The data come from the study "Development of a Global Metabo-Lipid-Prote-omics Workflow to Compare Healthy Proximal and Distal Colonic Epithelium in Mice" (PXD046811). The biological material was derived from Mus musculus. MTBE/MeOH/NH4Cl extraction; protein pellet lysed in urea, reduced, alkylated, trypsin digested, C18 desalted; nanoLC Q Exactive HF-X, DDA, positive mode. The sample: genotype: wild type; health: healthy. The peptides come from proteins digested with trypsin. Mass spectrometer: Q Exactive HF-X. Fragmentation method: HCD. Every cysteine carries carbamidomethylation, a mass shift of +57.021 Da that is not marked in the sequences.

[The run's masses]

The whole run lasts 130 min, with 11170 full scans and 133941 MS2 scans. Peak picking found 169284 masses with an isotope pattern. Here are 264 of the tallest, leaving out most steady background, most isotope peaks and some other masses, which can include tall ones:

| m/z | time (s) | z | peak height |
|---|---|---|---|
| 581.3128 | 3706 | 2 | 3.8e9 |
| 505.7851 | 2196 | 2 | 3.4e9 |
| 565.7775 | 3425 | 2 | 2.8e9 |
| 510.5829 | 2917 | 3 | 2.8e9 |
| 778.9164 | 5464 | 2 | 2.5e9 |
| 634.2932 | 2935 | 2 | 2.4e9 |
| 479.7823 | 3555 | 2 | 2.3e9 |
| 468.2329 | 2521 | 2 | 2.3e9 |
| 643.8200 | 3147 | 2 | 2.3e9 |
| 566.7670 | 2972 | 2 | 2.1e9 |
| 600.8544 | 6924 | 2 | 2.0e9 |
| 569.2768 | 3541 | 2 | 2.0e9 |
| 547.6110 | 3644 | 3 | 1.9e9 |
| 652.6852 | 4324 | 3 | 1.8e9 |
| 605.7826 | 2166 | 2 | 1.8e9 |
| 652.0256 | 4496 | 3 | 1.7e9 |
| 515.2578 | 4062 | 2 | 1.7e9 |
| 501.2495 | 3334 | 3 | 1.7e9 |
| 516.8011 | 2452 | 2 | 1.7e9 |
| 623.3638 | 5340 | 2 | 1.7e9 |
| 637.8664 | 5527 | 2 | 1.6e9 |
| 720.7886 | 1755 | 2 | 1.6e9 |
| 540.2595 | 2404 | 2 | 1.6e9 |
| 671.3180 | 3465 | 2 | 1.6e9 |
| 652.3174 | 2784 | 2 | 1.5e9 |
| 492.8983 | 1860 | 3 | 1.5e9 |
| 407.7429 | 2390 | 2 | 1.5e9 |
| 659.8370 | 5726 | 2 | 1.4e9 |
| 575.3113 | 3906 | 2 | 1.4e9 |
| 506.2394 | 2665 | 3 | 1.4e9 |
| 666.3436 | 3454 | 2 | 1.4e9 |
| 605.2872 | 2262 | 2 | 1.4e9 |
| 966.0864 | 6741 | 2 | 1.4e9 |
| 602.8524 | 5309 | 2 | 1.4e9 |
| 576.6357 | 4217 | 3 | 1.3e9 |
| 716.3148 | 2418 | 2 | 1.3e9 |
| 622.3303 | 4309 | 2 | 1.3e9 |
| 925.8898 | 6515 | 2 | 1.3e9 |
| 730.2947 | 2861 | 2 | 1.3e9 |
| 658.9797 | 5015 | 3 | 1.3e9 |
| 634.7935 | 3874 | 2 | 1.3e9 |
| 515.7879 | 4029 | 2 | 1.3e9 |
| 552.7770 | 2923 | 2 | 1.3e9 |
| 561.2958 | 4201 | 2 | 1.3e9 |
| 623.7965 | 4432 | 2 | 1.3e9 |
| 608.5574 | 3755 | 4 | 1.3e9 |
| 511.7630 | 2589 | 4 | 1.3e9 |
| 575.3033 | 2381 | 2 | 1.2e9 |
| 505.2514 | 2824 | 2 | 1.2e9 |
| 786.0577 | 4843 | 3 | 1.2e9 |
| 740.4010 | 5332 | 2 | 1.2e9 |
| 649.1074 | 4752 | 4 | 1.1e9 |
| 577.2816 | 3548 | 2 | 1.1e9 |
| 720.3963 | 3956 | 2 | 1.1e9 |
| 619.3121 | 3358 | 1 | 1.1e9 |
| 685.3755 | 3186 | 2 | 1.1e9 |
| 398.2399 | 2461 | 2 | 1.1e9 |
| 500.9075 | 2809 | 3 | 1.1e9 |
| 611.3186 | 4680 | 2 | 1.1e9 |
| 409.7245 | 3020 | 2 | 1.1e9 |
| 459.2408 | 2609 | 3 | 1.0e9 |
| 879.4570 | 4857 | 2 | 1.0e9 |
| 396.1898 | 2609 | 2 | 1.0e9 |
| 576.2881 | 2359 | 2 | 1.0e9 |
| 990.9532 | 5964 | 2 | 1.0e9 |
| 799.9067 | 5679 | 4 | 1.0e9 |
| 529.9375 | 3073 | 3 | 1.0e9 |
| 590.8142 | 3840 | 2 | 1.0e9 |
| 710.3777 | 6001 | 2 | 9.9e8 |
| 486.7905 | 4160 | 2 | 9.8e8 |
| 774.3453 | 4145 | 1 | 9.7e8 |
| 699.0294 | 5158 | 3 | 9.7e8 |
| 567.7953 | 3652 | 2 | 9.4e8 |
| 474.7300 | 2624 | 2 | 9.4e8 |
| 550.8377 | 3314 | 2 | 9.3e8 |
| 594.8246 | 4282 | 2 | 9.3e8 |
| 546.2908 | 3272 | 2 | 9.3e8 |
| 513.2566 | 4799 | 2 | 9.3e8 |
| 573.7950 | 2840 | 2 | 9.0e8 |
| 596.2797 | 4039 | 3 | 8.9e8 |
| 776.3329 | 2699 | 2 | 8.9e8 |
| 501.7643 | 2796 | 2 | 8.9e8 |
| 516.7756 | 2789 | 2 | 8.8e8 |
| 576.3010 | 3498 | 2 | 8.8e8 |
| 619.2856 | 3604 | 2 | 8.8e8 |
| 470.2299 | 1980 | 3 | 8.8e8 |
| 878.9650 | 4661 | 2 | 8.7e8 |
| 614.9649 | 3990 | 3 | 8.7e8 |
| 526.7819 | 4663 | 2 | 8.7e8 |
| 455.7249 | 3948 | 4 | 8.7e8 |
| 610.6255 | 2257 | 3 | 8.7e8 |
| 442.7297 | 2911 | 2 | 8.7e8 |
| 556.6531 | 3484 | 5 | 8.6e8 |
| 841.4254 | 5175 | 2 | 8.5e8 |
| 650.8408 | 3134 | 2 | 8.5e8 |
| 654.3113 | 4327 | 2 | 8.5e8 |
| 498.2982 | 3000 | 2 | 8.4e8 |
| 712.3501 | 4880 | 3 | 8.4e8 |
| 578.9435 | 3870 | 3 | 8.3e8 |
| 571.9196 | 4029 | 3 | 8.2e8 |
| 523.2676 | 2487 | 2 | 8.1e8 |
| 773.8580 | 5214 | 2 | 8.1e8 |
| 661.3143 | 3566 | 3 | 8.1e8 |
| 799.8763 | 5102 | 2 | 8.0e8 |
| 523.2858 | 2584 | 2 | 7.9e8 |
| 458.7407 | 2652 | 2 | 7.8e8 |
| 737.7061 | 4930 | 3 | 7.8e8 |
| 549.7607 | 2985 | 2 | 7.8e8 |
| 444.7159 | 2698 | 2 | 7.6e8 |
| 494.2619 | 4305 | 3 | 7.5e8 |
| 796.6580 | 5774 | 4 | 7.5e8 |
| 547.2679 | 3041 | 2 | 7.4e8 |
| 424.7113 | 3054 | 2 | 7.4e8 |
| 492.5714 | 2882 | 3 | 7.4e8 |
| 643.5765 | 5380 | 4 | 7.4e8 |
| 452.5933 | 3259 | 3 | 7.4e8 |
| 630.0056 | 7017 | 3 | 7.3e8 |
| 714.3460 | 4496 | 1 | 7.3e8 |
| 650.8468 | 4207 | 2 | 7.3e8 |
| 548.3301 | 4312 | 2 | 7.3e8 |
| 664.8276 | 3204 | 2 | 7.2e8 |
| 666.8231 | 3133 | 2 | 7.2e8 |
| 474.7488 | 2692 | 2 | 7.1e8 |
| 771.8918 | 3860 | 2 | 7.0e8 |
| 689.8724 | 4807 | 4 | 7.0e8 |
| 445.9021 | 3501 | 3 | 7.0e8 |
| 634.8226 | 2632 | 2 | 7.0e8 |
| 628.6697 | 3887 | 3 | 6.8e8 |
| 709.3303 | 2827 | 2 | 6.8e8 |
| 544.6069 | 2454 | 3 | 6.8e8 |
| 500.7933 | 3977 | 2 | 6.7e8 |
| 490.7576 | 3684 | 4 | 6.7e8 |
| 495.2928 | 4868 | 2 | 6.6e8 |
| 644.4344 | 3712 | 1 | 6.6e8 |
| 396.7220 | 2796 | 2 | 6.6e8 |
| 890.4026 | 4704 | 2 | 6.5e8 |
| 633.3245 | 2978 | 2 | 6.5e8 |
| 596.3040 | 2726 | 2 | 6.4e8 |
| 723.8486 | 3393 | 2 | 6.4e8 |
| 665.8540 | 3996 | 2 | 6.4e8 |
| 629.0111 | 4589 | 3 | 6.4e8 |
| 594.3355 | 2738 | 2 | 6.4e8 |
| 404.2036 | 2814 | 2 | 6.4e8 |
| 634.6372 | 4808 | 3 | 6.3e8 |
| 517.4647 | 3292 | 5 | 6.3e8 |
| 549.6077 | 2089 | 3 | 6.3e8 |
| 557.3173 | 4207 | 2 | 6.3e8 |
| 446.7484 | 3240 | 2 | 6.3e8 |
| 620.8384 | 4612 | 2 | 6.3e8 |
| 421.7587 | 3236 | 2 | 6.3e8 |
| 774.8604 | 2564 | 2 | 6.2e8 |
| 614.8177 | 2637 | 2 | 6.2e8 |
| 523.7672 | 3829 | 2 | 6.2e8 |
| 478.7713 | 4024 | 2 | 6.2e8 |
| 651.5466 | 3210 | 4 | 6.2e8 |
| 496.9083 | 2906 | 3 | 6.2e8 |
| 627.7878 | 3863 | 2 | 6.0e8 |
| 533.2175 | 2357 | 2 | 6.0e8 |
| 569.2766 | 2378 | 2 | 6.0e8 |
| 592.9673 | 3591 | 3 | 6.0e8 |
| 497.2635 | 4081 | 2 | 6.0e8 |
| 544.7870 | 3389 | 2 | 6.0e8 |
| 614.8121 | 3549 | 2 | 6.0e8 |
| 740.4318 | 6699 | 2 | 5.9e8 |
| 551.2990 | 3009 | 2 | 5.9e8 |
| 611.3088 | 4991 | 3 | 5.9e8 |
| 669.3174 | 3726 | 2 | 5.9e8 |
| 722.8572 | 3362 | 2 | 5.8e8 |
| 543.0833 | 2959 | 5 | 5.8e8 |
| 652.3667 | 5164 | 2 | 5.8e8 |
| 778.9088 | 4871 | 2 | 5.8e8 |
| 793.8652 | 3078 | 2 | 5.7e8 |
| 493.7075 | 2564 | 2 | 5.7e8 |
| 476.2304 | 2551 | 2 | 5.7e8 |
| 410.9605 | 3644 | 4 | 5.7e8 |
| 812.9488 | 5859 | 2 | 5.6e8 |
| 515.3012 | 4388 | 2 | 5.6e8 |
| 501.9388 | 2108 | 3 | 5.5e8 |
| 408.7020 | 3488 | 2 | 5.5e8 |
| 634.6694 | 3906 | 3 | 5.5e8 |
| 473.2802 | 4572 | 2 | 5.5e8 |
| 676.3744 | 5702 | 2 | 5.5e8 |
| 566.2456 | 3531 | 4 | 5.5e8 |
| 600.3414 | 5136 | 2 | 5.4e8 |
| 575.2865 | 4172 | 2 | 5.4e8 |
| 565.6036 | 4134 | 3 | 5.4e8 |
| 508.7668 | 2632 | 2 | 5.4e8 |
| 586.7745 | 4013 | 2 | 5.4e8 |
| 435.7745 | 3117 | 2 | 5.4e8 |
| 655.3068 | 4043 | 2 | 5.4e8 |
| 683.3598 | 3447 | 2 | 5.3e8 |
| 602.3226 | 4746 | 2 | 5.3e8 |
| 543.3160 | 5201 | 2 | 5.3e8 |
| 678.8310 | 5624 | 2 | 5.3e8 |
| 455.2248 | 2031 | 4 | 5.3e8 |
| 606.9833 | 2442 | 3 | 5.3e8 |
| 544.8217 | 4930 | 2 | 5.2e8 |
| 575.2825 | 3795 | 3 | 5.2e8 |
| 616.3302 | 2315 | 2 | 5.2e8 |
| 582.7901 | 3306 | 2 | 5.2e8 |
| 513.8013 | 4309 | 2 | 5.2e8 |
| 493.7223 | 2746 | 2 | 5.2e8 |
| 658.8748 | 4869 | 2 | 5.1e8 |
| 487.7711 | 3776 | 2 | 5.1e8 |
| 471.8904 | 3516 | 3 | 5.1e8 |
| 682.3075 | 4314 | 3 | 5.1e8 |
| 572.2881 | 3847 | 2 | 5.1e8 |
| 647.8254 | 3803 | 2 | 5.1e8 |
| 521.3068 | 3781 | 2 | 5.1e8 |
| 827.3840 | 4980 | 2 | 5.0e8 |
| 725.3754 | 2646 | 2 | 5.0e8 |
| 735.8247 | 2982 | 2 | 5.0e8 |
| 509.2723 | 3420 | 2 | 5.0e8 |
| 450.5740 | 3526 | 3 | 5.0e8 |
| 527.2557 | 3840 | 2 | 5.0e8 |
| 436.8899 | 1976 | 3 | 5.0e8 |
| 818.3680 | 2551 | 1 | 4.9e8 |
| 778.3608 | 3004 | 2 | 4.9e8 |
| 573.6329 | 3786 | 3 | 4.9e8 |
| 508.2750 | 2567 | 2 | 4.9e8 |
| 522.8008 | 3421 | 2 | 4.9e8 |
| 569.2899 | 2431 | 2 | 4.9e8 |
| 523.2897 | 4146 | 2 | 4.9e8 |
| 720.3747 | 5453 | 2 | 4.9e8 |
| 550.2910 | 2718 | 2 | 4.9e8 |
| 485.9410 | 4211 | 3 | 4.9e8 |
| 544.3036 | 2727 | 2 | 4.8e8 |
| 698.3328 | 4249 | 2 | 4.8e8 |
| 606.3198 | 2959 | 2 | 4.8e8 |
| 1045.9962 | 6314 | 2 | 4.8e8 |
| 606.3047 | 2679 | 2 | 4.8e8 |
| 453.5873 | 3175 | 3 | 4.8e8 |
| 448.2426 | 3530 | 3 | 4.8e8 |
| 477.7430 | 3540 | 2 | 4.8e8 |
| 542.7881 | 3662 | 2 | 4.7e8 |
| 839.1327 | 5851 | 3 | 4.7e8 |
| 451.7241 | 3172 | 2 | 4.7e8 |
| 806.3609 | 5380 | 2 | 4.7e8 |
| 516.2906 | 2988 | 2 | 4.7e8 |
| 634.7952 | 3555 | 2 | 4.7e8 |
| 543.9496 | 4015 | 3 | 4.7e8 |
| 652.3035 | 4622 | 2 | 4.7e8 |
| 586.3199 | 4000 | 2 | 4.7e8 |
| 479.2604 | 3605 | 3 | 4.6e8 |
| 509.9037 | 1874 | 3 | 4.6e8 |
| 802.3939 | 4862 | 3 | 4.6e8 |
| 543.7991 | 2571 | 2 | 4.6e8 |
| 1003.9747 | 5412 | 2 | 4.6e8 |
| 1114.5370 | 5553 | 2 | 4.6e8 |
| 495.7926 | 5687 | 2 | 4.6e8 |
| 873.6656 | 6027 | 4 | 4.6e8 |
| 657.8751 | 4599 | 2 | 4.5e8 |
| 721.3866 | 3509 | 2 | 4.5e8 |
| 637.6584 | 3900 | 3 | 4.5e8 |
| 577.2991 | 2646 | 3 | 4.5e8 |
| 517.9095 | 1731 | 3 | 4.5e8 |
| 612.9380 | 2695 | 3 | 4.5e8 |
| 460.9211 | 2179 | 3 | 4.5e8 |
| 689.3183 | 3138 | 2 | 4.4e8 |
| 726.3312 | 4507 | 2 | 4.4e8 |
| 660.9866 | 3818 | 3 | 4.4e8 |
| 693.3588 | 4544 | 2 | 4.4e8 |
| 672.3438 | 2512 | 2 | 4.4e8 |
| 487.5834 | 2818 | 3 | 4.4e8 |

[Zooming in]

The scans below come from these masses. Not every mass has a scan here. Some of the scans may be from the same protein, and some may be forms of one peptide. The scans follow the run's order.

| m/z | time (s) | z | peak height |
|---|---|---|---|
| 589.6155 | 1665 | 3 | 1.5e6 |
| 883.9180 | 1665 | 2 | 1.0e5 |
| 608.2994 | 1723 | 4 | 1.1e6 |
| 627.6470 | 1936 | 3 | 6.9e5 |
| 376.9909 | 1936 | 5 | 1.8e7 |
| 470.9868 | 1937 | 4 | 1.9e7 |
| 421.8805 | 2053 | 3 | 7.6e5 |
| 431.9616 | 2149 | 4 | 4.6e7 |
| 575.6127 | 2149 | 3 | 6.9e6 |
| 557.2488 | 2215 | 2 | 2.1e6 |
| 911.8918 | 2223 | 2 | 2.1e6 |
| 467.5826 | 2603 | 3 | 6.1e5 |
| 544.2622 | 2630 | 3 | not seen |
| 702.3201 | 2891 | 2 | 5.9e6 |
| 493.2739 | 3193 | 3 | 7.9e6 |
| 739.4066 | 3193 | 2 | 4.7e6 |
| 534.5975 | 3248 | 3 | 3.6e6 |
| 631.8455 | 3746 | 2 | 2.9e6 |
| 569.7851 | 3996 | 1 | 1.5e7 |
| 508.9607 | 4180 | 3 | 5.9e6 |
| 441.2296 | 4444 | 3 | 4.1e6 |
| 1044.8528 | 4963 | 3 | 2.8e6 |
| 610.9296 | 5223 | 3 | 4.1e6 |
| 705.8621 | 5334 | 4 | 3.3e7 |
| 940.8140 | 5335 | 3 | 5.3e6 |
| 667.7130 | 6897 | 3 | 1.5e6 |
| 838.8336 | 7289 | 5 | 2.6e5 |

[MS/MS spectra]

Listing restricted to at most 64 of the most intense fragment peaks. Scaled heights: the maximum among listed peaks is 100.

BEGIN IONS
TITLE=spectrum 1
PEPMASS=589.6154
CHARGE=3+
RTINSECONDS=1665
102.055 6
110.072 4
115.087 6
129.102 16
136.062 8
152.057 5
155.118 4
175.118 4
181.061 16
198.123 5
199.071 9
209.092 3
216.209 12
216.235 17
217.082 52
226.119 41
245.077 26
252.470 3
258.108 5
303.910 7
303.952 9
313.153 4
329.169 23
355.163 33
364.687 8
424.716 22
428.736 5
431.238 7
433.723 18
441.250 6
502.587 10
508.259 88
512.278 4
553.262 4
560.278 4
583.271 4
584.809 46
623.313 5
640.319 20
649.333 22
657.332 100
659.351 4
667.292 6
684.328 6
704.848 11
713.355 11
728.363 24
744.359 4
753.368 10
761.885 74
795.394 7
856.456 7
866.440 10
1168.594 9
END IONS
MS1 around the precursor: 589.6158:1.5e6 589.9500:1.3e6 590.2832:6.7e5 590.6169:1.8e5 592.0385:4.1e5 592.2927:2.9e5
Annotation: 175.118 y1 +R; 431.238 y3 +QQ; 560.278 y4 +E; 657.332 y5 +P; 329.169 y5 2+; 728.363 y6 +A; 364.687 y6 2+; 856.456 y7 +K; 428.736 y7 2+; 1168.594 y10 +PTN; 584.809 y10 2+; 649.333 y11 2+ +E; 713.355 y12 2+ +Q; 761.885 y13 2+ +P; 508.259 y13 3+; 245.077 b2 +DE; 640.319 y11-H2O 2+; 704.848 y12-NH3 2+; 753.368 y13-NH3 2+; 217.082 a2; 198.123 internal PQ-CO; 226.119 internal PQ; 258.108 internal QE; 313.153 internal PTN; 355.163 internal EPQ; 553.262 internal PQEPT; 102.055 E immonium
Putative peptide: DEPQEPTNKAPEQQR
P(correct): 99%
From: Nucleoprotein TPR (Tpr, F6ZDS4)

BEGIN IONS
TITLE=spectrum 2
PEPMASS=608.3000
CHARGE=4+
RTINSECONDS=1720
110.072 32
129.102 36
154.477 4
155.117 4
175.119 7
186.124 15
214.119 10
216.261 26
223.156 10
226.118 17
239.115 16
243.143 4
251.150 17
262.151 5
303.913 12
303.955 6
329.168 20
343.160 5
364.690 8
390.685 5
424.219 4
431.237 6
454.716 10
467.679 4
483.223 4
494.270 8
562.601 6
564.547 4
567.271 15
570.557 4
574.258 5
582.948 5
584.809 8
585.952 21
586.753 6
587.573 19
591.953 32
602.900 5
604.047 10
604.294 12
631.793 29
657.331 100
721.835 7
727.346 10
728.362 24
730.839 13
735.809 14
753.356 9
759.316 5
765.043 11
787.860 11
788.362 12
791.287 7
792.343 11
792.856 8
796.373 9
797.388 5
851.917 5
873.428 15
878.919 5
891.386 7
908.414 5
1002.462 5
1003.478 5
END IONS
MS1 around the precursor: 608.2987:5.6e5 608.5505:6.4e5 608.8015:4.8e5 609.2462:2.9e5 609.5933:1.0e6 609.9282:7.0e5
Compared with scan 1, the neutral mass is about 663.35 Da heavier. Shared peaks include scan 1's y1, y3, y5, y5 2+, y6, y6 2+ and y10 2+. Moved by the same mass: scan 1's b2 to 908.414 (b7 here).
Annotation: 175.119 y1 +R; 431.237 y3 +QQ; 657.331 y5 +PE; 329.168 y5 2+; 728.362 y6 +A; 364.690 y6 2+; 584.809 y10 2+; 727.346 y18 3+; 765.043 y19 3+ +L; 251.150 b2 +HL; 908.414 b7; 454.716 b7 2+; 567.271 b9 2+ +PQ; 631.793 b10 2+ +E; 730.839 b12 2+ +PT; 787.860 b13 2+ +N; 851.917 b14 2+ +K; 591.953 b15 3+ +A; 891.386 b7-NH3; 721.835 b12-H2O 2+; 878.919 b15-NH3 2+; 223.156 a2; 604.047 prec-NH3 4+; 226.118 internal PQ; 243.143 internal NK; 483.223 internal PEQQ; 110.072 H immonium; 604.294 prec-NH3 4+ isotope; 788.362 b13 2+ isotope
Putative peptide: HLEQRDEPQEPTNKAPEQQR
P(correct): 99%
From: Nucleoprotein TPR (Tpr, F6ZDS4)

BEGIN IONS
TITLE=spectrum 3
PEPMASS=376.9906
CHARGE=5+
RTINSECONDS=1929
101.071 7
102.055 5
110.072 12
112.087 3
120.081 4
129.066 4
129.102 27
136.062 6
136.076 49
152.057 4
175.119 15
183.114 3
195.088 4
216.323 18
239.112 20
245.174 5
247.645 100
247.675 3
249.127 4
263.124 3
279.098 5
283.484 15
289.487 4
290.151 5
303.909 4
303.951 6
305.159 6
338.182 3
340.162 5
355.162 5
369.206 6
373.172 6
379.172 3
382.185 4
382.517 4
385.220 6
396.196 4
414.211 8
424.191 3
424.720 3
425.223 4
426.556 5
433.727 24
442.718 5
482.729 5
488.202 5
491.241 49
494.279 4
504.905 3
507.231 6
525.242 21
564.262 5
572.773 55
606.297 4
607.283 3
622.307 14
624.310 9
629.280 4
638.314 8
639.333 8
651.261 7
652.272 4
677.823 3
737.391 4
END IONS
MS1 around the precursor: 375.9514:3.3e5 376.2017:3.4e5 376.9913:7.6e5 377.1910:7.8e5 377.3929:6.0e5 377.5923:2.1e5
Annotation: 175.119 y1 +R; 494.279 y3 +YR; 247.645 y3 2+; 305.159 y4 2+ +D; 433.727 y6 2+ +EK; 289.487 y6 3+; 491.241 y7 2+ +D; 382.185 y8 3+ +Y; 622.307 y9 2+ +V; 737.391 b7; 369.206 b7 2+; 572.773 b10 2+ +YDE; 424.720 y6-H2O 2+; 482.729 y7-NH3 2+; 677.823 y10-NH3 2+; 239.112 internal TH; 279.098 internal YD; 340.162 internal THT; 355.162 internal DEK-H2O; 373.172 internal DEK; 424.191 internal HTGQ; 488.202 internal DEKD; 101.071 Q immonium; 102.055 E immonium; 110.072 H immonium; 112.087 R-NH3 immonium; 136.076 Y immonium; 382.517 y8 3+ isotope
Putative peptide: ITHTGQVYDEKDYRR
P(correct): 99%
From: NADH dehydrogenase [ubiquinone] iron-sulfur protein 6, mitochondrial (Ndufs6, P52503)

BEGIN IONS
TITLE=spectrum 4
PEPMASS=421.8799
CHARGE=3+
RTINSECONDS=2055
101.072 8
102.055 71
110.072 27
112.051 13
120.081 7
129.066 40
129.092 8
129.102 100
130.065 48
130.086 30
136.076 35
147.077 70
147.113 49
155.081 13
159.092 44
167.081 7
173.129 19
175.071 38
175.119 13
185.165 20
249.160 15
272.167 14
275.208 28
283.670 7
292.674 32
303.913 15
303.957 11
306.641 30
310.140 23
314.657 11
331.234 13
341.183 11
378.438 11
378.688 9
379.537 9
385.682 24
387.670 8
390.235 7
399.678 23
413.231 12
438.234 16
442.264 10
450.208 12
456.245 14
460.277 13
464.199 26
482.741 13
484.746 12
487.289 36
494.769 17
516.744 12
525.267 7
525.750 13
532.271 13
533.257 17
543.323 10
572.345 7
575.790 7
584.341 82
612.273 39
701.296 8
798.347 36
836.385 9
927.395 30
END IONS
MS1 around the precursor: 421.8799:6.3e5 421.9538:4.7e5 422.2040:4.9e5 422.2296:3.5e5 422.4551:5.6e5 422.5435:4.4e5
Annotation: 147.113 y1 +K; 331.234 y3 +AL; 460.277 y4 +E; 836.385 y7 +DCT; 482.741 y8 2+ +K; 532.271 y9 2+ +V; 129.102 y1-H2O; 130.086 y1-NH3; 442.264 y4-H2O; 525.267 b5-H2O; 102.055 a1
Putative peptide: EAVKDCTEALK
P(correct): 99%
From: Mitochondrial import receptor subunit TOM34 (Tomm34, Q9CYG7)

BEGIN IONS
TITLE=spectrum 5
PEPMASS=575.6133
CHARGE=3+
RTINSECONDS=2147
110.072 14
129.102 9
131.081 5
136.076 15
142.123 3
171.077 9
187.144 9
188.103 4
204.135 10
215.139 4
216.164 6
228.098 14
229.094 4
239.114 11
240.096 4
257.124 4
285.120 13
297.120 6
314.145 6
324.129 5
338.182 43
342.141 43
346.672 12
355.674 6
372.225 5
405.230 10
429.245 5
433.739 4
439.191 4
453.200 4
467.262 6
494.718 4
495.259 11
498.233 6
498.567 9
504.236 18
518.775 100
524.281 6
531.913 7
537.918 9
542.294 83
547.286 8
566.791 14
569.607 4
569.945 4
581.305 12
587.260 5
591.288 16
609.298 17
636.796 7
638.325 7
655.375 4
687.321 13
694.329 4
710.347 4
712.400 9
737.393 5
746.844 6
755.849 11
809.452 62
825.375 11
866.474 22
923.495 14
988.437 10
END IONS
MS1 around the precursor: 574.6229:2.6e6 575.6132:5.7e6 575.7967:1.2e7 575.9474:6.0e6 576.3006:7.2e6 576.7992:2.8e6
Compared with scan 3, the neutral mass is about 156.10 Da lighter. The peaks in common include that scan's b7. Shifted by that mass, divided by the ion's charge: that scan's y3 to 338.182 (y2 here), y6 2+ to 355.674 (y5 2+ here).
Annotation: 338.182 y2 +YR; 581.305 y4 +KD; 710.347 y5 +E; 355.674 y5 2+; 825.375 y6 +D; 988.437 y7 +Y; 494.718 y7 2+; 636.796 y10 2+ +GQV; 687.321 y11 2+ +T; 755.849 y12 2+ +H; 504.236 y12 3+; 537.918 y13 3+ +T; 215.139 b2 +IT; 638.325 b6; 737.393 b7 +V; 694.329 b12 2+; 346.672 y5-H2O 2+; 746.844 y12-H2O 2+; 187.144 a2; 569.607 prec-H2O 3+; 110.072 H immonium; 136.076 Y immonium; 569.945 prec-H2O 3+ isotope
Putative peptide: ITHTGQVYDEKDYR
P(correct): 99%
From: NADH dehydrogenase [ubiquinone] iron-sulfur protein 6, mitochondrial (Ndufs6, P52503)

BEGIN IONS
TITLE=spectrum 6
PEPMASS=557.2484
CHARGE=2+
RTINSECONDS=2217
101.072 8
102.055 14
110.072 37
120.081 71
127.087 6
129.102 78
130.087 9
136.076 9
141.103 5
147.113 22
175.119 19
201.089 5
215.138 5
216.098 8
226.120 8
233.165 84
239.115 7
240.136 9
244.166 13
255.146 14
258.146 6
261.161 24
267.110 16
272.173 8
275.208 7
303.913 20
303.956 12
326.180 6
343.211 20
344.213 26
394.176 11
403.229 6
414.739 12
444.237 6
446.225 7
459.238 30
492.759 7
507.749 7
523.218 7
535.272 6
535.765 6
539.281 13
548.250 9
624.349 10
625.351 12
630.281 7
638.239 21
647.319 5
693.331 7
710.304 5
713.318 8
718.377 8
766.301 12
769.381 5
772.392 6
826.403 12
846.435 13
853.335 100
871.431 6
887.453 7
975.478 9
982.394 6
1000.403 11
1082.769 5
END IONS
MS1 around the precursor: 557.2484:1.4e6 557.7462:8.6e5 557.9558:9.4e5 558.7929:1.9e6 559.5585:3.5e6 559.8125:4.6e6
Annotation: 147.113 y1 +K; 394.176 y3 +CS; 523.218 y4 +E; 638.239 y5 +D; 766.301 y6 +Q; 853.335 y7 +S; 1000.403 y8 +F; 261.161 b2 +LF; 129.102 y1-H2O; 130.087 y1-NH3; 982.394 y8-H2O; 233.165 a2; 101.072 Q immonium; 102.055 E immonium; 120.081 F immonium
Putative peptide: LFSQDECSK
P(correct): 99%
From: RNA demethylase ALKBH5 (Alkbh5, Q3TSG4)

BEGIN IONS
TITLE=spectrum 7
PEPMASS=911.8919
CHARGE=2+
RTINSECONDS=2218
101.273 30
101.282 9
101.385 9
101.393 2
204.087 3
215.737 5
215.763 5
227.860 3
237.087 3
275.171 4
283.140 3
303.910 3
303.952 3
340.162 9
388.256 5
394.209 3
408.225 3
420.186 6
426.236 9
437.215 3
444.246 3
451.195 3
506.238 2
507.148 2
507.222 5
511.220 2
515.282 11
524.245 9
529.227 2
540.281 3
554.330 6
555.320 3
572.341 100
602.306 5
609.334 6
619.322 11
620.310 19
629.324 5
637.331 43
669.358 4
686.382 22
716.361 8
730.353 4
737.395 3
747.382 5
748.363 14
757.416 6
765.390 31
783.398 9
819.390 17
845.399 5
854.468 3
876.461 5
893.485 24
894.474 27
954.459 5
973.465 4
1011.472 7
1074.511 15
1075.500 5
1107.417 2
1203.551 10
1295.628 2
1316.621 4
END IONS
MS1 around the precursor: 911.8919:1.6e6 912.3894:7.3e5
Annotation: 515.282 y5; 629.324 y7 +GG; 716.361 y8 +S; 845.399 y9 +E; 973.465 y10 +Q; 1074.511 y11 +T; 1203.551 y12 +E; 1316.621 y13 +L; 507.148 b5; 1107.417 b10
Putative peptide: SGSDCLETQESGGPPSSK
P(correct): 90%
From: Serine/threonine-protein phosphatase 4 regulatory subunit 2 (Ppp4r2, Q0VGB7)

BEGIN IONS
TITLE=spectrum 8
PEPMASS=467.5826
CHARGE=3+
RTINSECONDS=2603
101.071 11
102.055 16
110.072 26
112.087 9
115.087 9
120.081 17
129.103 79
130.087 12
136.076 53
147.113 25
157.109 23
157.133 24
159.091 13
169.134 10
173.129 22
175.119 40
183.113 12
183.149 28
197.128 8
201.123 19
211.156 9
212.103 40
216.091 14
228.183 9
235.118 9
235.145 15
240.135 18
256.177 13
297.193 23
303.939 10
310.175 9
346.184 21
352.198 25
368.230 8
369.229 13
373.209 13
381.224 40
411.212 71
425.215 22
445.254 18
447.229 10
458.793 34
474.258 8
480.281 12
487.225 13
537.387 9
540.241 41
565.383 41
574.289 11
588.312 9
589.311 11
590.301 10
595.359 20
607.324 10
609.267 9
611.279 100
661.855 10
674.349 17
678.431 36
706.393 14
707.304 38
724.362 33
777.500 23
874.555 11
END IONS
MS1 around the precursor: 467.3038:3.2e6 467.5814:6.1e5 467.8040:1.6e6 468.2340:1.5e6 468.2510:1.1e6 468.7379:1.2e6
Annotation: 147.113 y1 +K; 381.224 y3 +PH; 595.359 y5 +TL; 487.225 b4; 707.304 b6 +YG; 129.103 y1-H2O; 130.087 y1-NH3; 102.055 E immonium; 110.072 H immonium; 112.087 R-NH3 immonium; 136.076 Y immonium
Putative peptide: NRESYGVTLPHK
P(correct): 90%
From: OCIA domain-containing protein 1 (Ociad1, Q9CRD0)
Likely also present: GGPLADSYR, 2+, precursor 468.23. Ions: 175.119 y1; 212.103 b3; 425.215 y3; 540.241 y4; 611.279 y5; 724.362 y6

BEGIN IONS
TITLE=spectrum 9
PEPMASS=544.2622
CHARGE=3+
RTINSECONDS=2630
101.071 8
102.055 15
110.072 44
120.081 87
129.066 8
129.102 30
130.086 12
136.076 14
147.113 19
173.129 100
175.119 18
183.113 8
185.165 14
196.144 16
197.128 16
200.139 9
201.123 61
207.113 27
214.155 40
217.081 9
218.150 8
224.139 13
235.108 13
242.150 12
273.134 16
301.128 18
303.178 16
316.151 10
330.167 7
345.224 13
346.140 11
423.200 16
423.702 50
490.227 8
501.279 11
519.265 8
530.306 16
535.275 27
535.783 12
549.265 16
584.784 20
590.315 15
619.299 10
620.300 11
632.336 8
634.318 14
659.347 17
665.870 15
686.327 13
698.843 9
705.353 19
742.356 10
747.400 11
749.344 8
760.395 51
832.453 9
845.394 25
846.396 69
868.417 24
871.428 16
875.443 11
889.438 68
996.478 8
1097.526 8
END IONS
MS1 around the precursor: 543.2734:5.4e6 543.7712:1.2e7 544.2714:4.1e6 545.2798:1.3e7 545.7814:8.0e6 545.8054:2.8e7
Annotation: 175.119 y1 +R; 705.353 y6; 868.417 y7 +Y; 996.478 y8 +Q; 1097.526 y9 +T; 549.265 y9 2+; 584.784 y10 2+ +A; 634.318 y11 2+ +V; 698.843 y12 2+ +E; 742.356 y13 2+ +S; 235.108 b2 +FS; 490.227 y8-NH3 2+; 346.140 b3-H2O; 207.113 a2; 316.151 internal SEV; 101.071 Q immonium; 102.055 E immonium; 120.081 F immonium; 136.076 Y immonium
Putative peptide: FSEVATQYSEDKAR
P(correct): 99%
From: Peptidyl-prolyl cis-trans isomerase NIMA-interacting 4 (Pin4, Q9CWW6)

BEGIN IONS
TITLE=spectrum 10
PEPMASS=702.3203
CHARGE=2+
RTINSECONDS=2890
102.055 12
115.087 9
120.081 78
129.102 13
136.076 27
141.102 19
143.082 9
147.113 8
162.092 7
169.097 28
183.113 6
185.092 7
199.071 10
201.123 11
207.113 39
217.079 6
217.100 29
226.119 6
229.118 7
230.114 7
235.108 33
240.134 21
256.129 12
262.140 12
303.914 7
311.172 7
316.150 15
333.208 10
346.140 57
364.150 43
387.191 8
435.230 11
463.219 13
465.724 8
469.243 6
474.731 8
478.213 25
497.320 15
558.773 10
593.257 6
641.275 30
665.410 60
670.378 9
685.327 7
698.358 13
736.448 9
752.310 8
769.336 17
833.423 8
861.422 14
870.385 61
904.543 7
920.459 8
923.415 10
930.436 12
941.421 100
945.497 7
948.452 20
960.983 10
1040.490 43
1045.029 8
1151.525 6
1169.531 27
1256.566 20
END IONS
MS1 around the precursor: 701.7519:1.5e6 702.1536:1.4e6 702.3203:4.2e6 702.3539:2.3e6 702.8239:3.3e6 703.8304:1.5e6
Against scan 9, this peptide measures about 227.14 Da lighter. The peaks in common include that scan's b2. Shifted by that mass: that scan's y6 to 478.213 (y4 here), y7 to 641.275 (y5 here), y8 to 769.336 (y6 here), y9 to 870.385 (y7 here).
Annotation: 147.113 y1 +K; 262.140 y2 +D; 478.213 y4 +SE; 641.275 y5 +Y; 769.336 y6 +Q; 870.385 y7 +T; 941.421 y8 +A; 1040.490 y9 +V; 1169.531 y10 +E; 1256.566 y11 +S; 235.108 b2 +FS; 364.150 b3 +E; 463.219 b4 +V; 129.102 y1-H2O; 752.310 y6-NH3; 923.415 y8-H2O; 1151.525 y10-H2O; 217.100 b2-H2O; 346.140 b3-H2O; 207.113 a2; 201.123 internal EV-CO; 229.118 internal EV; 230.114 internal TQ; 316.150 internal SEV; 102.055 E immonium; 120.081 F immonium; 136.076 Y immonium
Putative peptide: FSEVATQYSEDK
P(correct): 99%
From: Peptidyl-prolyl cis-trans isomerase NIMA-interacting 4 (Pin4, Q9CWW6)

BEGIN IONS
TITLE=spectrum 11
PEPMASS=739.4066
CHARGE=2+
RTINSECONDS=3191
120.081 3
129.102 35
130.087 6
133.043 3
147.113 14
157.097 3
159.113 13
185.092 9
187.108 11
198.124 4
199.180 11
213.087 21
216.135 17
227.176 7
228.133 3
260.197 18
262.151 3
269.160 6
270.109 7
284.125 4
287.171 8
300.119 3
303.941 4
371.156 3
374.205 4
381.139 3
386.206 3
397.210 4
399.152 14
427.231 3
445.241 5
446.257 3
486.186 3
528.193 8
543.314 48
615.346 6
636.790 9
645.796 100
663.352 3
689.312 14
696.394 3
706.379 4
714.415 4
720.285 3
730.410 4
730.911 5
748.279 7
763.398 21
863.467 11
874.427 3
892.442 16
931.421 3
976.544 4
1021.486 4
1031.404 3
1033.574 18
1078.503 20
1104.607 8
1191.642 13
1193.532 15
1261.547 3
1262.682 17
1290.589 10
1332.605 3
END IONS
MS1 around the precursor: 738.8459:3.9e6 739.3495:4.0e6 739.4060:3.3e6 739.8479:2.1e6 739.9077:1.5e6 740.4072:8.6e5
Annotation: 147.113 y1 +K; 260.197 y2 +L; 663.352 y6; 863.467 y8 +VT; 976.544 y9 +L; 1033.574 y10 +G; 1104.607 y11 +A; 1191.642 y12 +S; 1262.682 y13 +A; 216.135 b2 +SK; 287.171 b3 +A; 374.205 b4 +S; 445.241 b5 +A; 615.346 b7 +GL; 714.415 b8 +V; 129.102 y1-H2O; 130.087 y1-NH3; 198.124 b2-H2O; 269.160 b3-H2O; 427.231 b5-H2O; 133.043 C(cam) immonium
Putative peptide: SKASAGLVTCGSVLK
P(correct): 99%
From: Stromal cell-derived factor 2-like protein 1 (Sdf2l1, Q9ESP1)

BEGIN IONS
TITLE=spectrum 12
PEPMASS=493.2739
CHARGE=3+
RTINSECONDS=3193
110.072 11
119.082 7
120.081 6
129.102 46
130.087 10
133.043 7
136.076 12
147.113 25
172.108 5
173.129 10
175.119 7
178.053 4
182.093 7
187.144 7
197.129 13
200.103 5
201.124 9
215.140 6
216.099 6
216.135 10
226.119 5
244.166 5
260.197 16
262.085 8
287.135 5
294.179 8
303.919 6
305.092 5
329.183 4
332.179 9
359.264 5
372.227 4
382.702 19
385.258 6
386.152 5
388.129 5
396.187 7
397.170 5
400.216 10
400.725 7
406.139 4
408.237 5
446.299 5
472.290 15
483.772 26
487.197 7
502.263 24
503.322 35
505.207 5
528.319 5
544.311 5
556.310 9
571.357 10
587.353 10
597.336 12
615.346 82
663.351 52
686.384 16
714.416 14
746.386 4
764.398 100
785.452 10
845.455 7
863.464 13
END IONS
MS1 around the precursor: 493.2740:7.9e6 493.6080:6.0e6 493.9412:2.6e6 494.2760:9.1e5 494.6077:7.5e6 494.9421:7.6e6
Same neutral mass as scan 11, in a different charge state and at about the same time. Shared peaks include that scan's b2, b7, b8, y1, y2, y6 and y8.
Annotation: 147.113 y1 +K; 260.197 y2 +L; 359.264 y3 +V; 446.299 y4 +S; 503.322 y5 +G; 663.351 y6 +C; 332.179 y6 2+; 764.398 y7 +T; 382.702 y7 2+; 863.464 y8 +V; 216.135 b2 +SK; 502.263 b6; 615.346 b7 +L; 714.416 b8 +V; 408.237 b9 2+ +T; 129.102 y1-H2O; 130.087 y1-NH3; 215.140 y4-NH3 2+; 746.386 y7-H2O; 845.455 y8-H2O; 597.336 b7-H2O; 587.353 a7; 173.129 internal VT-CO; 201.124 internal VT; 216.099 internal SAG; 262.085 internal TC; 287.135 internal ASAG; 305.092 internal CGS; 329.183 internal SAGL; 406.139 internal TCGS; 133.043 C(cam) immonium
Putative peptide: SKASAGLVTCGSVLK
P(correct): 99%
From: Stromal cell-derived factor 2-like protein 1 (Sdf2l1, Q9ESP1)

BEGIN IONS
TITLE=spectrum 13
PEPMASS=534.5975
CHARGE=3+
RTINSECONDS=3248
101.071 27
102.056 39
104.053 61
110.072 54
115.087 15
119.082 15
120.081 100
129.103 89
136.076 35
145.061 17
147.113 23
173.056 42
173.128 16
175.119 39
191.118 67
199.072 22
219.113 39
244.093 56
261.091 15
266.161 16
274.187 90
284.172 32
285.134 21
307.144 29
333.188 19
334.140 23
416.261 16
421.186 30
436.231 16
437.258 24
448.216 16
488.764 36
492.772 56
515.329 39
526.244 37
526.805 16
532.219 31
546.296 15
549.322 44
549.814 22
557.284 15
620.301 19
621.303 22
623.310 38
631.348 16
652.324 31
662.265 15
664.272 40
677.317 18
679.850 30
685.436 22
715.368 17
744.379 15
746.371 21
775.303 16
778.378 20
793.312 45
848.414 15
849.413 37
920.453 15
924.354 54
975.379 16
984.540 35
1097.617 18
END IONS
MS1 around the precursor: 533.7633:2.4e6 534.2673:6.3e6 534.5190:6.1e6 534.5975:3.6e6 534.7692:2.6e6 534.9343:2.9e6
Annotation: 175.119 y1 +R; 274.187 y2 +V; 631.348 y5 +ELD; 746.371 y6 +D; 623.310 y10 2+; 679.850 y11 2+ +L; 715.368 y12 2+ +A; 173.056 b2 +N[Deamidated]G; 244.093 b3 +A; 557.284 y9-NH3 2+; 145.061 a2; 101.071 Q immonium; 102.056 E immonium
Putative peptide: N[Deamidated]GALDQQKDELDVR
P(correct): 95%
From: Nucleoprotein TPR (Tpr, F6ZDS4)

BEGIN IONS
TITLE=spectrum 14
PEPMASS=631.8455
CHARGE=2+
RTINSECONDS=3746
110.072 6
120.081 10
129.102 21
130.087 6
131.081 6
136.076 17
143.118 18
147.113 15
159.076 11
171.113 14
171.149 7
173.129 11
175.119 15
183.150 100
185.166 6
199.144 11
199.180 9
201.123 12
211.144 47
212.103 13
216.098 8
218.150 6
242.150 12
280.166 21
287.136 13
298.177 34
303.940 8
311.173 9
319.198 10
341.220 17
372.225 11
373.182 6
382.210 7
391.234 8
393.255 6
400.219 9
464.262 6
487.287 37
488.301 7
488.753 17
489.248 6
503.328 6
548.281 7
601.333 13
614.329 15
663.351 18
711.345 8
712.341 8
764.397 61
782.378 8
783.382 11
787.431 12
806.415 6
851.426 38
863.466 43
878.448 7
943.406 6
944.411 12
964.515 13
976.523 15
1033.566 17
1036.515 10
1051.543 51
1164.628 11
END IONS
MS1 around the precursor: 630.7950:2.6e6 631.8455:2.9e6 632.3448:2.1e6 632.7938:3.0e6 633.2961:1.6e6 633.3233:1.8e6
Compared with scan 11, this peptide measures about 215.12 Da lighter. Shared peaks include that scan's y1, y6, y8 and y10. Moved by the same mass: scan 11's b7 to 400.219 (b5 here).
Annotation: 147.113 y1 +K; 663.351 y6; 764.397 y7 +T; 863.466 y8 +V; 1033.566 y10 +GL; 159.076 b2 +AS; 287.136 b4 +AG; 400.219 b5 +L; 129.102 y1-H2O; 130.087 y1-NH3; 212.103 b3-H2O; 382.210 b5-H2O; 131.081 a2; 372.225 a5; 216.098 internal SAG; 242.150 internal AGL; 341.220 internal AGLV
Putative peptide: ASAGLVTCGSVLK
P(correct): 99%
From: Stromal cell-derived factor 2-like protein 1 (Sdf2l1, Q9ESP1)
Likely also present: PLSISYNPATAK, 2+, precursor 631.34. Ions: 211.144 b2; 218.150 y2; 298.177 b3; 319.198 y3; 487.287 y5; 601.333 y6; 851.426 y8; 964.515 y9; 1051.543 y10; 1164.628 y11

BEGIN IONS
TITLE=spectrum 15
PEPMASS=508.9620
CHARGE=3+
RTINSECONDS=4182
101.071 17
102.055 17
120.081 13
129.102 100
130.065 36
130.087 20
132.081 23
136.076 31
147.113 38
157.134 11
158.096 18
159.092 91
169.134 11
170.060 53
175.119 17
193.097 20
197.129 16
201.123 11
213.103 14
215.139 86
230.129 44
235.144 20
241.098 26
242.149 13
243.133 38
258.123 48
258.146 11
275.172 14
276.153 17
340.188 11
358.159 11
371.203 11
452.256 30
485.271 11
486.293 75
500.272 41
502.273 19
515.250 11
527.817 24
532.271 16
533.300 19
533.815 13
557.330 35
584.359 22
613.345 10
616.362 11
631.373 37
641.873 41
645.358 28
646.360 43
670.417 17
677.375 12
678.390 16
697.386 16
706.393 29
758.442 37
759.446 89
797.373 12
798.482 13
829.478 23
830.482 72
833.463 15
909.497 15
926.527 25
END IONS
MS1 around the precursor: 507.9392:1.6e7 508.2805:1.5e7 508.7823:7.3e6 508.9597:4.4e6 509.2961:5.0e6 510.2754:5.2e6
Annotation: 147.113 y1 +K; 276.153 y2 +E; 486.293 y4 +PL; 557.330 y5 +A; 670.417 y6 +L; 926.527 y8 +QQ; 527.817 y9 2+ +K; 584.359 y10 2+ +L; 641.873 y11 2+ +D; 706.393 y12 2+ +E; 243.133 b2 +LE; 358.159 b3 +D; 129.102 y1-H2O; 130.087 y1-NH3; 258.146 y2-H2O; 909.497 y8-NH3; 697.386 y12-H2O 2+; 616.362 b11-H2O 2+; 215.139 a2; 340.188 internal PLE; 485.271 internal DLKQ; 101.071 Q immonium; 102.055 E immonium
Putative peptide: LEDLKQQLAPLEK
P(correct): 99%
From: Calcium uniporter protein, mitochondrial (Mcu, Q3UMR5)
Likely also present: WALLQEQK, 2+, precursor 508.28. Ions: 258.123 b2; 275.172 y2; 532.271 y4; 645.358 y5; 758.442 y6; 829.478 y7

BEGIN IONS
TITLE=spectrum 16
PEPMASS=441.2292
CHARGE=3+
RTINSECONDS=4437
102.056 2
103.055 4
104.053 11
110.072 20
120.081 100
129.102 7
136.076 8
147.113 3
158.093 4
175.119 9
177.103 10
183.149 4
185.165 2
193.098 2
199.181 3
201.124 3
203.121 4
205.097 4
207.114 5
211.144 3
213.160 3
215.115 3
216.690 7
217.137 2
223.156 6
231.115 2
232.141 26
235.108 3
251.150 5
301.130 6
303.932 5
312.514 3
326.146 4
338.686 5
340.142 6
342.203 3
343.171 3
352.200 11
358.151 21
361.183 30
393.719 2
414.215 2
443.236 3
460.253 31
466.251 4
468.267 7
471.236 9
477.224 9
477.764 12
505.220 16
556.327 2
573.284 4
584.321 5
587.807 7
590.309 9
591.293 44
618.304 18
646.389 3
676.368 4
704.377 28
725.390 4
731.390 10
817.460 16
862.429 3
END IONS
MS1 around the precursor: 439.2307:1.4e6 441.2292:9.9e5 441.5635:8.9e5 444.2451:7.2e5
Annotation: 175.119 y1 +R; 232.141 y2 +G; 361.183 y3 +E; 460.253 y4 +V; 591.293 y5 +M; 704.377 y6 +I; 817.460 y7 +I; 477.764 y8 2+ +H; 587.807 y10 2+ +GY; 205.097 b2 +FG; 505.220 b4 +YH; 618.304 b5 +I; 731.390 b6 +I; 862.429 b7 +M; 158.093 y1-NH3; 215.115 y2-NH3; 343.171 y3-H2O; 573.284 y5-H2O; 177.103 a2; 477.224 a4; 590.309 a5; 203.121 internal MV-CO; 223.156 internal HI-CO; 231.115 internal MV; 251.150 internal HI; 301.130 internal YH; 358.151 internal GYH; 414.215 internal YHI; 471.236 internal GYHI; 102.056 E immonium; 104.053 M immonium; 110.072 H immonium; 120.081 F immonium; 136.076 Y immonium
Putative peptide: FGYHIIMVEGR
P(correct): 99%
From: Peptidyl-prolyl cis-trans isomerase NIMA-interacting 4 (Pin4, Q9CWW6)

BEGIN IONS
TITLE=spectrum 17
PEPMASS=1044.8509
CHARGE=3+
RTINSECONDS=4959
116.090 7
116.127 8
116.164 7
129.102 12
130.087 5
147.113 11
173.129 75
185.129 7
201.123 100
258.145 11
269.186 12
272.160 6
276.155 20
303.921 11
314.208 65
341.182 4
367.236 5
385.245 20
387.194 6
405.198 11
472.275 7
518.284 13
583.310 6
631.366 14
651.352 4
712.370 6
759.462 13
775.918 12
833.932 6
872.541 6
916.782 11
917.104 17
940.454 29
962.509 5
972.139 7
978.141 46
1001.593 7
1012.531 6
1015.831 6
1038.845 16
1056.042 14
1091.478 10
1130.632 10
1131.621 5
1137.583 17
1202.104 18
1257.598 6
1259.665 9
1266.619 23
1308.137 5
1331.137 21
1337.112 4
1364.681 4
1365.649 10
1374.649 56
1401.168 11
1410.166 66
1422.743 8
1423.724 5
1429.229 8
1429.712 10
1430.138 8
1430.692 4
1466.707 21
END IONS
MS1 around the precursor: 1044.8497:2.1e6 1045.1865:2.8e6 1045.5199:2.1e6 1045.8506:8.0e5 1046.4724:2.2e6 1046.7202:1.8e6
Annotation: none
Putative peptide: none found

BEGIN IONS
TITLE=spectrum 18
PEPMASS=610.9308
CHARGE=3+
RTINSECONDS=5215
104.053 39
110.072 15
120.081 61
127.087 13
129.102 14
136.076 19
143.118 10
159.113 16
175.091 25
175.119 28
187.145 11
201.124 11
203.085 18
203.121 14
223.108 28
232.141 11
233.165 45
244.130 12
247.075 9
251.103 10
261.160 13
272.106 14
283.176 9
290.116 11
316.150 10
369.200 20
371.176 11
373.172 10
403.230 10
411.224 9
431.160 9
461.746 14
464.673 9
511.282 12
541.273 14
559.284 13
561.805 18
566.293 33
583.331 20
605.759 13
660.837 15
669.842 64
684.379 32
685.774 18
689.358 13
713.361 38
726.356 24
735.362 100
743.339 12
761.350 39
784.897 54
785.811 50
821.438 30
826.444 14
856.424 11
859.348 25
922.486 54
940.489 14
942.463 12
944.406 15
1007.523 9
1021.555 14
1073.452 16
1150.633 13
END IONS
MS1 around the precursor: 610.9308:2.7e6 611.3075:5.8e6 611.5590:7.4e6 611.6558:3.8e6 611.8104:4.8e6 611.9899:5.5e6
Annotation: 175.119 y1 +R; 944.406 y6; 1073.452 y7 +E; 605.759 y8 2+ +H; 685.774 y9 2+ +C; 785.811 y11 2+ +AE; 859.348 y12 2+ +F; 261.160 b2 +LF; 233.165 a2; 110.072 H immonium; 120.081 F immonium
Putative peptide: LFAECHEECFWFR
P(correct): 99%
From: OCIA domain-containing protein 1 (Ociad1, Q9CRD0)
Likely also present: MASVGLSDIVMDTTVTHTTIHGR, 4+, precursor 611.31. Ions: 203.085 b2; 232.141 y2; 290.116 b3; 369.200 y3; 583.331 y5; 684.379 y6; 761.350 b8; 821.438 y7; 922.486 y8; 1021.555 y9

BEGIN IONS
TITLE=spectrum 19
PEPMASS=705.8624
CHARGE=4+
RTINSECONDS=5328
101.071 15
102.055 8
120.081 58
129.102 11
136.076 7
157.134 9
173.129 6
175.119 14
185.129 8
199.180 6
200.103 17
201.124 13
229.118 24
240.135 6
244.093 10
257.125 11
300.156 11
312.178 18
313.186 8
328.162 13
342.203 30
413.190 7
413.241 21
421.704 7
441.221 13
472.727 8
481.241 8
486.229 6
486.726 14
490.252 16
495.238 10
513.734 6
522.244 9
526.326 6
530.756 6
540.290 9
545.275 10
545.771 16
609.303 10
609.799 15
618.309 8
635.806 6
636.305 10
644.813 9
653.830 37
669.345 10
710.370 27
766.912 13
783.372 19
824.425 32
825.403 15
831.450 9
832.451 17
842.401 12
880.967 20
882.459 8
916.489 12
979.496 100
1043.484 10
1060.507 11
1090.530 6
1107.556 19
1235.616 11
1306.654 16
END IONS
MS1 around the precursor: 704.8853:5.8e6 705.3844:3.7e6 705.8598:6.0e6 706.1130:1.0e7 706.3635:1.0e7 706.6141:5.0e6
Annotation: 175.119 y1 +R; 312.178 y2 +H; 441.221 y3 +E; 540.290 y4 +V; 783.372 y6 +NE; 979.496 y8 +PV; 490.252 y8 2+; 1107.556 y9 +Q; 1235.616 y10 +Q; 618.309 y10 2+; 1306.654 y11 +A; 653.830 y11 2+; 710.370 y12 2+ +I; 766.912 y13 2+ +L; 824.425 y14 2+ +D; 880.967 y15 2+ +I; 916.489 y16 2+ +A; 842.401 b7; 421.704 b7 2+; 495.238 b8 2+ +F; 1060.507 b9 +A; 530.756 b9 2+; 644.813 b11 2+ +ID; 1090.530 y9-NH3; 545.275 y9-H2O 2+; 545.771 y9-NH3 2+; 609.303 y10-H2O 2+; 609.799 y10-NH3 2+; 240.135 b2-NH3; 120.081 b2-H2O 2+; 413.190 b7-NH3 2+; 486.229 b8-H2O 2+; 486.726 b8-NH3 2+; 1043.484 b9-NH3; 522.244 b9-NH3 2+; 635.806 b11-H2O 2+; 636.305 b11-NH3 2+; 101.071 a1; 157.134 internal AI-CO; 185.129 internal AI; 200.103 internal AQ; 201.124 internal EV-CO; 229.118 internal EV; 244.093 internal NE; 257.125 internal QQ; 300.156 internal AID; 313.186 internal IAQ; 328.162 internal AQQ; 342.203 internal IDL; 413.241 internal AIDL; 102.055 E immonium
Putative peptide: QKEVNENFAIDLIAQQPVNEVEHR
P(correct): 99%
From: NADH dehydrogenase [ubiquinone] iron-sulfur protein 6, mitochondrial (Ndufs6, P52503)

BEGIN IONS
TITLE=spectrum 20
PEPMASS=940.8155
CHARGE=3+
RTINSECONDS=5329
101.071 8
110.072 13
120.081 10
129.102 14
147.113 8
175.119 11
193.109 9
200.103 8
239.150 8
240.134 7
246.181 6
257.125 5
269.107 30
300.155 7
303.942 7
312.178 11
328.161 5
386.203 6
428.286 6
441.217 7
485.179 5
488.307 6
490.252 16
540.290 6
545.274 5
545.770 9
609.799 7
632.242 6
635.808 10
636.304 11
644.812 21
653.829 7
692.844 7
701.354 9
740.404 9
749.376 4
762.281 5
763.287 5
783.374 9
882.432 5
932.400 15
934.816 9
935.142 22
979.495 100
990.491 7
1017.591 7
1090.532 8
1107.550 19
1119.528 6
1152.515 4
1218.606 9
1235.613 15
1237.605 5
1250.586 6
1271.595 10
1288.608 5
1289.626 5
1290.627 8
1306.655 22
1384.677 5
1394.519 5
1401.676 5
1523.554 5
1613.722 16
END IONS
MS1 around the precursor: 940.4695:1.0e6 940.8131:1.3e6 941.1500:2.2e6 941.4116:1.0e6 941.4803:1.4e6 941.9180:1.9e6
The same neutral mass as scan 19, in a different charge state and at about the same time. Shared peaks include that scan's y4, y6, y8, y8 2+, y9, y10, y11 and y11 2+.
Annotation: 175.119 y1 +R; 312.178 y2 +H; 441.217 y3 +E; 540.290 y4 +V; 783.374 y6 +NE; 882.432 y7 +V; 979.495 y8 +P; 490.252 y8 2+; 1107.550 y9 +Q; 1235.613 y10 +Q; 1306.655 y11 +A; 653.829 y11 2+; 386.203 b3 +QKE; 1288.608 b11; 644.812 b11 2+; 701.354 b12 2+ +L; 1090.532 y9-NH3; 545.274 y9-H2O 2+; 545.770 y9-NH3 2+; 609.799 y10-NH3 2+; 1289.626 y11-NH3; 239.150 b2-H2O; 240.134 b2-NH3; 1271.595 b11-NH3; 635.808 b11-H2O 2+; 636.304 b11-NH3 2+; 1384.677 b12-NH3; 692.844 b12-NH3 2+; 749.376 b13-NH3 2+; 101.071 a1; 934.816 prec-H2O 3+; 935.142 prec-NH3 3+; 200.103 internal AQ; 257.125 internal QQ; 300.155 internal AID; 328.161 internal AQQ; 110.072 H immonium; 120.081 F immonium; 1290.627 y11-NH3 isotope
Putative peptide: QKEVNENFAIDLIAQQPVNEVEHR
P(correct): 99%
From: NADH dehydrogenase [ubiquinone] iron-sulfur protein 6, mitochondrial (Ndufs6, P52503)
Likely also present: HMSEFMECNLDELVK, 2+, precursor 941.41. Ions: 147.113 y1; 246.181 y2; 269.107 b2; 485.179 b4; 488.307 y4; 763.287 b6; 990.491 y8; 1119.528 y9; 1394.519 b11; 1523.554 b12; 1613.722 y13

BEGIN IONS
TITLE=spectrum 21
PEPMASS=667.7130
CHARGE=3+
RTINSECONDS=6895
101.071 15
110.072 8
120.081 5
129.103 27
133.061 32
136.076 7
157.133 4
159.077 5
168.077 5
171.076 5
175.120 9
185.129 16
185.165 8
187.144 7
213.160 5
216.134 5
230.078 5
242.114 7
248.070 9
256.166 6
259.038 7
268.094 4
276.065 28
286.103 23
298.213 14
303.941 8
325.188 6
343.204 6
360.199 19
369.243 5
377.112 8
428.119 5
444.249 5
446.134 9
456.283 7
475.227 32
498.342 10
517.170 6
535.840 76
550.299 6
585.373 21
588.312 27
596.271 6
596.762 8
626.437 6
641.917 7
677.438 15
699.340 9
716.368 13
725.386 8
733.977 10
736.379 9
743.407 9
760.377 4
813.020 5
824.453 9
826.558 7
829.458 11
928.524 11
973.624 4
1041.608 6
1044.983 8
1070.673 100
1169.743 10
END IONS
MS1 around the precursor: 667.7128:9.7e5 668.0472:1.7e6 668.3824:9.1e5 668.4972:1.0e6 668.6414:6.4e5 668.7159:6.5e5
Annotation: 175.120 y1 +R; 498.342 y4 +PLL; 626.437 y5 +K; 826.558 y7 +SI; 973.624 y8 +F; 1070.673 y9 +P; 535.840 y9 2+; 1169.743 y10 +V; 585.373 y10 2+; 641.917 y11 2+ +L; 677.438 y12 2+ +A; 733.977 y13 2+ +L; 813.020 y15 2+ +SA; 276.065 b2 +DC; 377.112 b3 +T; 446.134 b4-H2O; 517.170 b5-H2O; 248.070 a2; 157.133 internal AL-CO; 159.077 internal SA; 185.129 internal AL; 185.165 internal LV-CO; 213.160 internal LV; 256.166 internal ALA; 298.213 internal LAL; 120.081 F immonium
Putative peptide: DCTSALALVPFSIKPLLR
P(correct): 99%
From: Mitochondrial import receptor subunit TOM34 (Tomm34, Q9CYG7)

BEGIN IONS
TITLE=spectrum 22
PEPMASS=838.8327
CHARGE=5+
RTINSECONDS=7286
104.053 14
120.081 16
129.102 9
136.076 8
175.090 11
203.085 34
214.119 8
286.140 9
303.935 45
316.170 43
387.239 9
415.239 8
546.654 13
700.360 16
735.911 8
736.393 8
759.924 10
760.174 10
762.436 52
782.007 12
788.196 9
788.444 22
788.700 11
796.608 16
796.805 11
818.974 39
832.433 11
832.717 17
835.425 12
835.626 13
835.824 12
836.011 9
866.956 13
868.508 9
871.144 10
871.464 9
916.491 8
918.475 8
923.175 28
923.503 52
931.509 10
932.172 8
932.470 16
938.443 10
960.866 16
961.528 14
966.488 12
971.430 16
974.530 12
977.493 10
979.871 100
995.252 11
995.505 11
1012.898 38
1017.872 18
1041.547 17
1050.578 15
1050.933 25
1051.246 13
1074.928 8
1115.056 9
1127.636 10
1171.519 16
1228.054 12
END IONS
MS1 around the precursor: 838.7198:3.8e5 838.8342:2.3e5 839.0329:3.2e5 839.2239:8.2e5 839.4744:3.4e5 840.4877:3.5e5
Annotation: 762.436 y14 2+; 818.974 y15 2+ +L; 868.508 y16 2+ +V; 835.824 y22 3+; 931.509 y25 3+ +TGE; 974.530 y26 3+ +E; 214.119 b2 +NV; 938.443 b9; 1171.519 b21 2+; 1228.054 b22 2+ +L; 835.425 prec-NH3 5+; 104.053 M immonium; 136.076 Y immonium; 835.626 prec-NH3 5+ isotope
Putative peptide: NVAHNSLMAMAEETGEHLYWGLVLGSQDKVVLRPTAPR
P(correct): 60%
From: Complement C4-B (C4b, P01029), if the peptide is right

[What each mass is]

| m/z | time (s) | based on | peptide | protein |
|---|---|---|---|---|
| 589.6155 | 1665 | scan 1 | DEPQEPTNKAPEQQR | Tpr |
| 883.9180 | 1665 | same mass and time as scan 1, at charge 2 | DEPQEPTNKAPEQQR | Tpr |
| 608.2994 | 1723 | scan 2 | HLEQRDEPQEPTNKAPEQQR | Tpr |
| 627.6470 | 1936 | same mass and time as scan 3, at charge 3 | ITHTGQVYDEKDYRR | Ndufs6 |
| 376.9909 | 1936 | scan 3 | ITHTGQVYDEKDYRR | Ndufs6 |
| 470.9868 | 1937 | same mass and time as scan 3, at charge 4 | ITHTGQVYDEKDYRR | Ndufs6 |
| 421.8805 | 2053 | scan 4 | EAVKDCTEALK | Tomm34 |
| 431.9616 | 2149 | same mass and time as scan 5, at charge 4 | ITHTGQVYDEKDYR | Ndufs6 |
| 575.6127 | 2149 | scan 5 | ITHTGQVYDEKDYR | Ndufs6 |
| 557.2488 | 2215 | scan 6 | LFSQDECSK | Alkbh5 |
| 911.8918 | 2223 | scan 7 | SGSDCLETQESGGPPSSK | Ppp4r2 |
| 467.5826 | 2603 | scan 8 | NRESYGVTLPHK | Ociad1 |
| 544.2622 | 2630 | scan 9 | FSEVATQYSEDKAR | Pin4 |
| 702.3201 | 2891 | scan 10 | FSEVATQYSEDK | Pin4 |
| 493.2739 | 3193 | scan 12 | SKASAGLVTCGSVLK | Sdf2l1 |
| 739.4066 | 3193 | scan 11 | SKASAGLVTCGSVLK | Sdf2l1 |
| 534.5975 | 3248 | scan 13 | N[Deamidated]GALDQQKDELDVR | Tpr |
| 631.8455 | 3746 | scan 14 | ASAGLVTCGSVLK | Sdf2l1 |
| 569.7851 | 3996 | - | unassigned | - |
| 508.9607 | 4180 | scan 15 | LEDLKQQLAPLEK | Mcu |
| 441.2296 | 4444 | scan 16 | FGYHIIMVEGR | Pin4 |
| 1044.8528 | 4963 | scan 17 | unassigned | - |
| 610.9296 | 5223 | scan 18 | LFAECHEECFWFR | Ociad1 |
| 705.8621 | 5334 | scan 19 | QKEVNENFAIDLIAQQPVNEVEHR | Ndufs6 |
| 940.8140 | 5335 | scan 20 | QKEVNENFAIDLIAQQPVNEVEHR | Ndufs6 |
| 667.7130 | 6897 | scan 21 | DCTSALALVPFSIKPLLR | Tomm34 |
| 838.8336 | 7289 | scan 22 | NVAHNSLMAMAEETGEHLYWGLVLGSQDKVVLRPTAPR (uncertain) | C4b, if the peptide is right |

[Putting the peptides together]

- Scans 1, 2 and 13: 3 peptides of Nucleoprotein TPR (Tpr, F6ZDS4). These scans cover residues 1655-1668 and 1694-1713 of its 2431 residues.
- Scans 3, 5, 19 and 20: 3 peptides of NADH dehydrogenase [ubiquinone] iron-sulfur protein 6, mitochondrial (Ndufs6, P52503). These scans cover residues 31-45 and 52-75 of its 116 residues.
- Scans 4 and 21: 2 peptides of Mitochondrial import receptor subunit TOM34 (Tomm34, Q9CYG7). These scans cover residues 73-90 and 245-255 of its 309 residues.
- Scans 8 and 18: 2 peptides of OCIA domain-containing protein 1 (Ociad1, Q9CRD0). These scans cover residues 34-46 and 208-219 of its 247 residues.
- Scans 9, 10 and 16: 3 peptides of Peptidyl-prolyl cis-trans isomerase NIMA-interacting 4 (Pin4, Q9CWW6). These scans cover residues 64-77 and 120-130 of its 131 residues.
- Scans 11, 12 and 14: 2 peptides of Stromal cell-derived factor 2-like protein 1 (Sdf2l1, Q9ESP1). These scans cover residues 29-43 of its 221 residues.